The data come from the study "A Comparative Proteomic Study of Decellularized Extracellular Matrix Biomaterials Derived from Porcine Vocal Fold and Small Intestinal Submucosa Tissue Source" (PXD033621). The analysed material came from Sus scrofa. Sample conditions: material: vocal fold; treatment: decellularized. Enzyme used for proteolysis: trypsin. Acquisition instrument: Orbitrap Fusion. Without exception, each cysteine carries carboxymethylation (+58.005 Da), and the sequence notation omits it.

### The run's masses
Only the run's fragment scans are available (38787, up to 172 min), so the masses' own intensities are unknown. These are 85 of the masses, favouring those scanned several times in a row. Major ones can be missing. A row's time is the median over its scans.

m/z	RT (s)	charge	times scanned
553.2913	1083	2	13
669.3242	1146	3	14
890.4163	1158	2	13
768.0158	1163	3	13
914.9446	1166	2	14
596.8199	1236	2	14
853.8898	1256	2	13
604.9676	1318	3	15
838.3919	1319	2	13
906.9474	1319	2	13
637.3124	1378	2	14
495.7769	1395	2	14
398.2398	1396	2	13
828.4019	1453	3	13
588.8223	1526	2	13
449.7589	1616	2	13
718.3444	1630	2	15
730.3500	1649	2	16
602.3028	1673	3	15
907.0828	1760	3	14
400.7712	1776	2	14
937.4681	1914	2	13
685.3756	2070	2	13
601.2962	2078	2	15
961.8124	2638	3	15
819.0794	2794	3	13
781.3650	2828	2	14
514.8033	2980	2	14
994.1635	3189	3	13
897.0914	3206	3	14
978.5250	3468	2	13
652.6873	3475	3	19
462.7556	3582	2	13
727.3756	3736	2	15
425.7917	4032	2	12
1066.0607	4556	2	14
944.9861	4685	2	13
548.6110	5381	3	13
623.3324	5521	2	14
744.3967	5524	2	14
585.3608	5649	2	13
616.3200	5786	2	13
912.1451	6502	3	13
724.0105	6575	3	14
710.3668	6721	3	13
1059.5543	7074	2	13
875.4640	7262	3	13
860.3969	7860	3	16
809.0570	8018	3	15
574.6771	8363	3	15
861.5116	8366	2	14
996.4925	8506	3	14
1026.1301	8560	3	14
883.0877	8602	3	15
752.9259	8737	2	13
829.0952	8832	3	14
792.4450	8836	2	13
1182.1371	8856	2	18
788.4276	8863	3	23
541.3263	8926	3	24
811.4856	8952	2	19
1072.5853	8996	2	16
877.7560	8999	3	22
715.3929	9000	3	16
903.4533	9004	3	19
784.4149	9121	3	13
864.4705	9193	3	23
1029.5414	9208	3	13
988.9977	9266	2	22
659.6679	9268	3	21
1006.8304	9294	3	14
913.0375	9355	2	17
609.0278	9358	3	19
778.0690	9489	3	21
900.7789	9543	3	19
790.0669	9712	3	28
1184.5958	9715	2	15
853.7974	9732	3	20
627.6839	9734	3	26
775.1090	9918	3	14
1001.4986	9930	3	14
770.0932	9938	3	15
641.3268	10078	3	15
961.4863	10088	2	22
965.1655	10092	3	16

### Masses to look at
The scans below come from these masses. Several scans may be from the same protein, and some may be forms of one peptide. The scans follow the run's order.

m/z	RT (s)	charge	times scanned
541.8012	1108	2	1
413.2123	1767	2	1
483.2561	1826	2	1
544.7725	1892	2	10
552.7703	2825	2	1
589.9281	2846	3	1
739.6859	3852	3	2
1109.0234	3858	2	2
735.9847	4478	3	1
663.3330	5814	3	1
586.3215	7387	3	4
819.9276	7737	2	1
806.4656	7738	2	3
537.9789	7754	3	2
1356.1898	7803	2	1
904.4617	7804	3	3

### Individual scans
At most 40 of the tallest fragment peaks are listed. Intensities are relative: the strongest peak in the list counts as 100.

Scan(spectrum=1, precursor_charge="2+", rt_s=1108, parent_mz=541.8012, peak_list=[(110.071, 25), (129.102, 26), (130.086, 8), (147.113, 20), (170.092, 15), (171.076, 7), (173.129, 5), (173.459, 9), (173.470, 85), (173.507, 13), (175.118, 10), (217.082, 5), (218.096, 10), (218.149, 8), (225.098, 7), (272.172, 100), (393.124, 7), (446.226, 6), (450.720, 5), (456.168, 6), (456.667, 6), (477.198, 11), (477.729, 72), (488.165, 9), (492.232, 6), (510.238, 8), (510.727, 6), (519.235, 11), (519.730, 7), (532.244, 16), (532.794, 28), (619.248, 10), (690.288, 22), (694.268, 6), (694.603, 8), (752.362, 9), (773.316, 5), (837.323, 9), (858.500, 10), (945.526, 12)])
Labelled peaks:
147.113: y_1
218.149: y_2
858.500: y_8
945.526: y_9
225.098: b_2
752.362: b_7
129.102: y_1-18
130.086: y_1-17
532.794: precursor-18^2
110.071: H immonium
Candidates, best first:
1) HSQSLQALAK, probability 99%

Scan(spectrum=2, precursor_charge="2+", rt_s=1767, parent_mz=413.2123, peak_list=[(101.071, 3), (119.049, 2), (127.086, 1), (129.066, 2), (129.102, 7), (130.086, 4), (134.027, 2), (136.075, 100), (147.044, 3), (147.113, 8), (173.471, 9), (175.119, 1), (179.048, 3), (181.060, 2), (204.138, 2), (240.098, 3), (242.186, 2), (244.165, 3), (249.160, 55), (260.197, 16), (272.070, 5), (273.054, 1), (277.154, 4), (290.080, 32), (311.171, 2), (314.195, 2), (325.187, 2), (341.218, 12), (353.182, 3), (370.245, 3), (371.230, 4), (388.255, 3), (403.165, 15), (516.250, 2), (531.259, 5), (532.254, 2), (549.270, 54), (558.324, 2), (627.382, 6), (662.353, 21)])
Labelled peaks:
147.113: y_1
388.255: y_4
549.270: y_5
662.353: y_6
277.154: b_2
129.102: y_1-18
130.086: y_1-17
370.245: y_4-18
371.230: y_4-17
249.160: a_2
403.165: int. CVAA
136.075: Y immonium
Candidates, best first:
1) YLCVAAK, probability 98%

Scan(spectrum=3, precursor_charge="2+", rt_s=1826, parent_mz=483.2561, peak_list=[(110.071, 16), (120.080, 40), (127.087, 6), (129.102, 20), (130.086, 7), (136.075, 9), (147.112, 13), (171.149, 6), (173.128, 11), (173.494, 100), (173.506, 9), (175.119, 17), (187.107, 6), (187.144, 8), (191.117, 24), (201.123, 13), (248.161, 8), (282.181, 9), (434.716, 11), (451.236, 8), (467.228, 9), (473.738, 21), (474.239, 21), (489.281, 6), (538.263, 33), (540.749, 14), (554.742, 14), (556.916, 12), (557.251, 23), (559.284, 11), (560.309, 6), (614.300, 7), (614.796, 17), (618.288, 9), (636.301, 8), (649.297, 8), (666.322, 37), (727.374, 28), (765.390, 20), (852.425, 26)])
Labelled peaks:
175.119: y_1
467.228: y_3
538.263: y_4
666.322: y_5
765.390: y_6
852.425: y_7
201.123: b_2
649.297: y_5-17
282.181: b_3-18
173.128: a_2
136.075: Y immonium
Candidates, best first:
1) ISVQAYER, probability 99%

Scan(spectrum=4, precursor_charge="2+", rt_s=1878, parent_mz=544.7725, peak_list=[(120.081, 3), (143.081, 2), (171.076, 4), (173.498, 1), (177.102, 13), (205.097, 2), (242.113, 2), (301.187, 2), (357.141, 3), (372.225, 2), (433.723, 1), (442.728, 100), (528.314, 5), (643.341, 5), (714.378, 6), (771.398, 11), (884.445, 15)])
Labelled peaks: none
Candidates, best first: unassigned

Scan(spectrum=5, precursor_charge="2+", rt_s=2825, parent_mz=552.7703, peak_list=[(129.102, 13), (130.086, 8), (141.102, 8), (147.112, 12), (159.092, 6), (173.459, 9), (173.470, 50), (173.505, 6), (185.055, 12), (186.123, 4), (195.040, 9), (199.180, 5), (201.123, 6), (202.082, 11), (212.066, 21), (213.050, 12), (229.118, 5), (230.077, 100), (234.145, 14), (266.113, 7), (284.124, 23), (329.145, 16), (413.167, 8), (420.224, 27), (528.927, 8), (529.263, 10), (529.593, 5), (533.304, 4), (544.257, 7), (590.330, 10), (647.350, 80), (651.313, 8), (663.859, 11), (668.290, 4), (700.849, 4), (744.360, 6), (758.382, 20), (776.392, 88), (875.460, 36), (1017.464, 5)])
Labelled peaks:
147.112: y_1
234.145: y_2
420.224: y_3
533.304: y_4
590.330: y_5
647.350: y_6
776.392: y_7
875.460: y_8
230.077: b_2
329.145: b_3
129.102: y_1-18
130.086: y_1-17
758.382: y_7-18
212.066: b_2-18
213.050: b_2-17
668.290: b_7-17
202.082: a_2
544.257: precursor-17^2
201.123: int. VE-28
229.118: int. VE
159.092: W immonium
Candidates, best first:
1) DNVEGGIWSK, probability 99%

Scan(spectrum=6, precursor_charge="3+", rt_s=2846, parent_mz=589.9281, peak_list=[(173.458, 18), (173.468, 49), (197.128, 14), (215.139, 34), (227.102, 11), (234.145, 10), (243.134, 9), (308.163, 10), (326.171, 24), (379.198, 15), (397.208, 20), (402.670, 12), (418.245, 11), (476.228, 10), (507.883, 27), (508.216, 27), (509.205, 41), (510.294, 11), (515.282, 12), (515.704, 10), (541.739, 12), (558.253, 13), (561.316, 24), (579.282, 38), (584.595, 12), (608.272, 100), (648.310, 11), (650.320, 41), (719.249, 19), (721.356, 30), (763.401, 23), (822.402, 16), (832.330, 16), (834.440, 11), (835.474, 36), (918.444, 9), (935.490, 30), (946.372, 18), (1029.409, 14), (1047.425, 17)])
Labelled peaks:
234.145: y_2
509.205: y_4
608.272: y_5
721.356: y_6
822.402: y_7
719.249: b_6
832.330: b_7
946.372: b_8
1047.425: b_9
918.444: y_8-18
1029.409: b_9-18
515.704: b_9-17^2
Candidates, best first:
1) FDM(+15.99)HGDINTIVCNSK, probability 99%

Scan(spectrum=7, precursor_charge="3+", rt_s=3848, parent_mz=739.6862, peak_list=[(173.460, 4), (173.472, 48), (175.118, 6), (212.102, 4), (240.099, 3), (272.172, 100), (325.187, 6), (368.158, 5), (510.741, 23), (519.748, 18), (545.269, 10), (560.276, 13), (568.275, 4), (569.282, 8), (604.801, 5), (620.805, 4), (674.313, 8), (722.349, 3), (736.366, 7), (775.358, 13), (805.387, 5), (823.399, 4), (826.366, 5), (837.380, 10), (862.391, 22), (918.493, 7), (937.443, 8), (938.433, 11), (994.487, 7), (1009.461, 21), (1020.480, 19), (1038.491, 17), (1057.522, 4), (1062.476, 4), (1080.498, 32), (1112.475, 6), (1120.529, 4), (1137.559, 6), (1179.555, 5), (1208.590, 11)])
Labelled peaks:
175.118: y_1
272.172: y_2
545.269: y_5
674.313: y_6
775.358: y_7
862.391: y_8
1009.461: y_9
1080.498: y_10
1179.555: y_11
212.102: b_2
325.187: b_3
568.275: b_6
736.366: b_8
823.399: b_9
937.443: b_10
1038.491: b_11
1137.559: b_12
1208.590: b_13
1062.476: y_10-18
938.433: y_19-17^2
994.487: y_20-18^2
805.387: b_9-18
1020.480: b_11-18
1120.529: b_12-17
Candidates, best first:
1) NPLGEGPASNTVAFSTESADPR, probability 80%
2) PNLGEGPASNTVAFSTESADPR, probability 15%

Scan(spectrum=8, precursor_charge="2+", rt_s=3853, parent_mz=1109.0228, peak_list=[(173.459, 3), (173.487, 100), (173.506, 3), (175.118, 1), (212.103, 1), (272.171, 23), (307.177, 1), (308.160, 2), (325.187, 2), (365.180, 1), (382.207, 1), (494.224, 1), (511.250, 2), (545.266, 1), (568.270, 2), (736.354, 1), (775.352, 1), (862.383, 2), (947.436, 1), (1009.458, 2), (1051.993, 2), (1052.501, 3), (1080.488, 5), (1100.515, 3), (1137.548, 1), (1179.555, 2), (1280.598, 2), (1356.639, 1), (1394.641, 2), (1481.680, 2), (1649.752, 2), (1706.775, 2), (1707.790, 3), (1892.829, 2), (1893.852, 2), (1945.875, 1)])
Labelled peaks:
175.118: y_1
272.171: y_2
545.266: y_5
775.352: y_7
862.383: y_8
1009.458: y_9
1080.488: y_10
1179.555: y_11
1280.598: y_12
1394.641: y_13
1481.680: y_14
1649.752: y_16
1706.775: y_17
1892.829: y_19
1051.993: y_21^2
212.103: b_2
325.187: b_3
382.207: b_4
511.250: b_5
568.270: b_6
736.354: b_8
1137.548: b_12
1945.875: b_20
307.177: b_3-18
308.160: b_3-17
365.180: b_4-17
494.224: b_5-17
1100.515: precursor-17^2
1052.501: y_21^2 iso1
1707.790: y_17 iso1
Candidates, best first:
1) NPLGEGPASNTVAFSTESADPR, probability 99%

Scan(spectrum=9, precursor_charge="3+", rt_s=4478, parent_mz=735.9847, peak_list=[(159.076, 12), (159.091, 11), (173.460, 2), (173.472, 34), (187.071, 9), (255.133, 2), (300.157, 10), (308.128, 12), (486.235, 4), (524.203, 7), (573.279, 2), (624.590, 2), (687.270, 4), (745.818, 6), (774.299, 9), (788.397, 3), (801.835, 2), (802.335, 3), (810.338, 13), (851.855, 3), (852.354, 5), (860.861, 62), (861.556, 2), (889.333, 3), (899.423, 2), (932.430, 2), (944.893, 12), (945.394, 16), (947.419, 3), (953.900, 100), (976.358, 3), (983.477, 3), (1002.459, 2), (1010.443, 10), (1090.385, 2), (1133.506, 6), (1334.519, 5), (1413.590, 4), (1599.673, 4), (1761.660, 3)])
Labelled peaks:
308.128: y_2
524.203: y_4
687.270: y_5
774.299: y_6
889.333: y_7
976.358: y_8
1334.519: y_11
745.818: y_12^2
810.338: y_13^2
860.861: y_14^2
953.900: y_15^2
1010.443: y_16^2
187.071: b_2
300.157: b_3
486.235: b_4
851.855: y_14-18^2
852.354: y_14-17^2
944.893: y_15-18^2
945.394: y_15-17^2
159.076: a_2
573.279: int. WTER
159.091: W immonium
Candidates, best first:
1) DAIWTERPFNSDSYSECK, probability 99%

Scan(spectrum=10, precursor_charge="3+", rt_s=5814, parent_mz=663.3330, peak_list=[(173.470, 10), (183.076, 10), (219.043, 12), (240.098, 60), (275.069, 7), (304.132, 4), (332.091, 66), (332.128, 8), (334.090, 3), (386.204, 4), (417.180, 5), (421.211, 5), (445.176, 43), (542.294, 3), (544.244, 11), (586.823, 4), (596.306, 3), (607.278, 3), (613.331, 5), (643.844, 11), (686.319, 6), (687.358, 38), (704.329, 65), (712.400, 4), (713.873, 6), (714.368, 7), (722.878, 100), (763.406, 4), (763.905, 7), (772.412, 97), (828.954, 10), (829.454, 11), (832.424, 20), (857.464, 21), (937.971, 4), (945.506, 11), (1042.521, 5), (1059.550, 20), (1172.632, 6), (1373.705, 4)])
Labelled peaks:
421.211: y_3
607.278: y_5
704.329: y_6
832.424: y_7
945.506: y_8
1059.550: y_9
1172.632: y_10
586.823: y_10^2
643.844: y_11^2
1373.705: y_12
687.358: y_12^2
722.878: y_13^2
772.412: y_14^2
828.954: y_15^2
857.464: y_16^2
937.971: y_17^2
275.069: b_2
332.091: b_3
445.176: b_4
544.244: b_5
686.319: y_6-18
1042.521: y_9-17
713.873: y_13-18^2
714.368: y_13-17^2
763.406: y_14-18^2
763.905: y_14-17^2
417.180: a_4
219.043: int. CG
332.128: int. CGL
386.204: int. ASNL
829.454: y_15^2 iso1
Candidates, best first:
1) (+42.01)-ACGLVASNLNLKPGECLK, probability 99%

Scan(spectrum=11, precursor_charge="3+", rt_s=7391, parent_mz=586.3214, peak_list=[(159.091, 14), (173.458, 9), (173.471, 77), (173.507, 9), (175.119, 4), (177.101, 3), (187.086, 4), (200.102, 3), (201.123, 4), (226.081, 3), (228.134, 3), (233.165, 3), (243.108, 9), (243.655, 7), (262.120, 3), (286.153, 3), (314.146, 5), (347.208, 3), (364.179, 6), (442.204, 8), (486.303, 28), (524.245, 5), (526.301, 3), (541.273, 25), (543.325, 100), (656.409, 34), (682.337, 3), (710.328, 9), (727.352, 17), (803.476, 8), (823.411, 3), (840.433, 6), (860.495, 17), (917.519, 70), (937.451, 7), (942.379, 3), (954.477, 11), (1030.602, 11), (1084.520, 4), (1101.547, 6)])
Labelled peaks:
175.119: y_1
486.303: y_4
243.655: y_4^2
543.325: y_5
656.409: y_6
803.476: y_7
860.495: y_8
917.519: y_9
1030.602: y_10
243.108: b_2
314.146: b_3
442.204: b_4
541.273: b_5
727.352: b_6
840.433: b_7
954.477: b_9
1101.547: b_10
526.301: y_5-17
226.081: b_2-17
524.245: b_5-17
710.328: b_6-17
823.411: b_7-17
937.451: b_9-17
1084.520: b_10-17
286.153: a_3
200.102: int. QA
228.134: int. QV
262.120: int. GGF
159.091: W immonium
Candidates, best first:
1) NQAQVWIGGFLGPLTR, probability 99%

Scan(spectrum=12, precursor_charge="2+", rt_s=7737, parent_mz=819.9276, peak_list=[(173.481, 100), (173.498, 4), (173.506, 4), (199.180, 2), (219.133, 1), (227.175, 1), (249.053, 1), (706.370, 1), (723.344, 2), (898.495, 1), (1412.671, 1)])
Labelled peaks:
219.133: y_2
723.344: y_6
1412.671: y_12
227.175: b_2
898.495: b_8-18
199.180: a_2
Candidates, best first:
1) LISCLKSLPFVCSI, probability 60%
2) something else, probability 40%

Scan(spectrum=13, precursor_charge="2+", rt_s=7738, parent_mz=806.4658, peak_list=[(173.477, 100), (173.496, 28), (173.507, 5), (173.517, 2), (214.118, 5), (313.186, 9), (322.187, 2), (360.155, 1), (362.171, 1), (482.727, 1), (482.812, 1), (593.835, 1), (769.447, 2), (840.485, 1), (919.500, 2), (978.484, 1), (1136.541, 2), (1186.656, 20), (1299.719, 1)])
Labelled peaks:
322.187: y_2
919.500: y_8
1186.656: y_11
593.835: y_11^2
214.118: b_2
313.186: b_3
362.171: int. VDF
Candidates, best first:
1) VNVIPAVAQAIVDFR, probability 90%

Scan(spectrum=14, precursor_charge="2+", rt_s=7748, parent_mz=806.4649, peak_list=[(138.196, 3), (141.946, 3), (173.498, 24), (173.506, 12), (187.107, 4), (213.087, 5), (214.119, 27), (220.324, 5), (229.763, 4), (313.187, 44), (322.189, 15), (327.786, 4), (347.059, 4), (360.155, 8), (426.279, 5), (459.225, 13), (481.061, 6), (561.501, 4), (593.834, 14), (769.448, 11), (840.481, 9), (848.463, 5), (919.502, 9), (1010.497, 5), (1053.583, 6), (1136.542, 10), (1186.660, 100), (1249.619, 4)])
Same precursor as scan 13 and at about the same time. Shared peaks include scan 13's b_2, b_3, y_2, y_8, y_11 and y_11^2.
Labelled peaks:
322.189: y_2
848.463: y_7
919.502: y_8
1186.660: y_11
593.834: y_11^2
214.119: b_2
313.187: b_3
Candidates, best first:
1) VNVIPAVAQAIVDFR, probability 90%

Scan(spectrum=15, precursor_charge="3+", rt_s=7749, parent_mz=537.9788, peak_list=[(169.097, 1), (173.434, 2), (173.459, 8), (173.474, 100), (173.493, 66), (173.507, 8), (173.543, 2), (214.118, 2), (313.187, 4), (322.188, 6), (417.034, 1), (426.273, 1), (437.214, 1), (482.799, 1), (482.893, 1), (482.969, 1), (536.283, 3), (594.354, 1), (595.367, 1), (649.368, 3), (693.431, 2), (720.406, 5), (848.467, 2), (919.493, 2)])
Same neutral mass as scan 14, at another charge and at about the same time. Recurring here: scan 14's b_2, b_3, y_2, y_7 and y_8.
Labelled peaks:
322.188: y_2
437.214: y_3
536.283: y_4
649.368: y_5
720.406: y_6
848.467: y_7
919.493: y_8
214.118: b_2
313.187: b_3
426.273: b_4
594.354: b_6
693.431: b_7
Candidates, best first:
1) VNVIPAVAQAIVDFR, probability 90%

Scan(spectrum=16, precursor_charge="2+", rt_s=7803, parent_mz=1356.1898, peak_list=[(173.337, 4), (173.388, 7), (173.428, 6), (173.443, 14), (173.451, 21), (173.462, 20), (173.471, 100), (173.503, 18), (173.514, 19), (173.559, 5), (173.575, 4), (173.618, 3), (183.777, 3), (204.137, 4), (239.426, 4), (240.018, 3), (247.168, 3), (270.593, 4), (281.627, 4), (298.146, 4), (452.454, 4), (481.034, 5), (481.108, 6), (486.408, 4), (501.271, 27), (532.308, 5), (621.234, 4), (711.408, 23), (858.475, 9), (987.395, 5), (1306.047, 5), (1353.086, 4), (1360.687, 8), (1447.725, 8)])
Labelled peaks:
204.137: y_2
501.271: y_5
711.408: y_7
858.475: y_8
1360.687: y_12
1447.725: y_13
Candidates, best first:
1) LEGFLLGYGSNLSPNQYFPLPAEGK, probability 90%

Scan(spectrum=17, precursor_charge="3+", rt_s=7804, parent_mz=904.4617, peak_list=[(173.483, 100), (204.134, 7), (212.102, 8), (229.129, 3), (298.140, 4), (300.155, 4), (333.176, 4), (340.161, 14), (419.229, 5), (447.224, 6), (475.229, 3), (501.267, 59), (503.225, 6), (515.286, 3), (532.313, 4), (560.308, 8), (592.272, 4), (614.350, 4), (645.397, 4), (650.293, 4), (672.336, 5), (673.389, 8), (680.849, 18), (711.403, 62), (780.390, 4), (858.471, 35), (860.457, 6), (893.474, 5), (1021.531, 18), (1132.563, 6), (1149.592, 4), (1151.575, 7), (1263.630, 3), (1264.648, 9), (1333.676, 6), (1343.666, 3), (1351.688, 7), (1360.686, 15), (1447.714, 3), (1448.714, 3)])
The same neutral mass as scan 16, at another charge and at about the same time. The peaks in common include scan 16's y_2, y_5, y_7, y_8, y_12 and y_13.
Labelled peaks:
204.134: y_2
333.176: y_3
501.267: y_5
614.350: y_6
711.403: y_7
858.471: y_8
1021.531: y_9
1149.592: y_10
1263.630: y_11
1360.686: y_12
680.849: y_12^2
1447.714: y_13
300.155: b_3
447.224: b_4
560.308: b_5
673.389: b_6
893.474: b_8
1151.575: b_11
1264.648: b_12
1351.688: b_13
1132.563: y_10-17
1343.666: y_12-17
672.336: y_12-17^2
1333.676: b_13-18
419.229: a_4
532.313: a_5
645.397: a_6
212.102: int. PN
298.140: int. PAE
340.161: int. PNQ
503.225: int. PNQY
650.293: int. PNQYF
1448.714: y_13 iso1
Candidates, best first:
1) LEGFLLGYGSNLSPNQYFPLPAEGK, probability 99%

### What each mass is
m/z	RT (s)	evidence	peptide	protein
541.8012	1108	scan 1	HSQSLQALAK	LAMA3
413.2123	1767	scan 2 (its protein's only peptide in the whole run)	YLCVAAK	Protein strawberry notch homolog 2 (A0A4X1VUD0) (rests on one peptide)
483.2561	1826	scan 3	ISVQAYER	N-fatty-acyl-amino acid synthase/hydrolase PM20D1 (A0A480XKS7)
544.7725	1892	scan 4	unassigned	-
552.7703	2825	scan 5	DNVEGGIWSK	ABI3BP
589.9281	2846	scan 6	FDM(+15.99)HGDINTIVCNSK	LGALS1
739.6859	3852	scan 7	NPLGEGPASNTVAFSTESADPR (uncertain)	ABI3BP, if the peptide is right
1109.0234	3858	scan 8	NPLGEGPASNTVAFSTESADPR	ABI3BP
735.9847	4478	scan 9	DAIWTERPFNSDSYSECK	ABI3BP
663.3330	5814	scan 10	(+42.01)-ACGLVASNLNLKPGECLK	LGALS1
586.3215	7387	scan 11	NQAQVWIGGFLGPLTR	C-type lectin domain-containing protein (I3LEF9)
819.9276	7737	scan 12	LISCLKSLPFVCSI (uncertain)	C-type lectin domain-containing protein (I3LEF9), if the peptide is right
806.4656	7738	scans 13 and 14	VNVIPAVAQAIVDFR	N-fatty-acyl-amino acid synthase/hydrolase PM20D1 (A0A480XKS7)
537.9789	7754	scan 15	VNVIPAVAQAIVDFR	N-fatty-acyl-amino acid synthase/hydrolase PM20D1 (A0A480XKS7)
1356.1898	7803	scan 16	LEGFLLGYGSNLSPNQYFPLPAEGK	ABI3BP
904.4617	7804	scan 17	LEGFLLGYGSNLSPNQYFPLPAEGK	ABI3BP

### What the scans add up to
- Scans 3, 13, 14 and 15: 2 peptides of N-fatty-acyl-amino acid synthase/hydrolase PM20D1 (A0A480XKS7). These scans cover residues 350-364 and 471-478 of its 503 residues.
- Scans 5, 8, 9, 16 and 17: 4 peptides of ABI family member 3 binding protein (ABI3BP, A0A8D1C1Z1). These scans cover residues 56-80, 196-205, 1508-1529 and 1539-1556 of its 1668 residues. Scan 7 may belong here too.
- Scans 6 and 10: 2 peptides of Galectin-1 (LGALS1, Q49I35). These scans cover residues 2-19 and 50-64 of its 135 residues.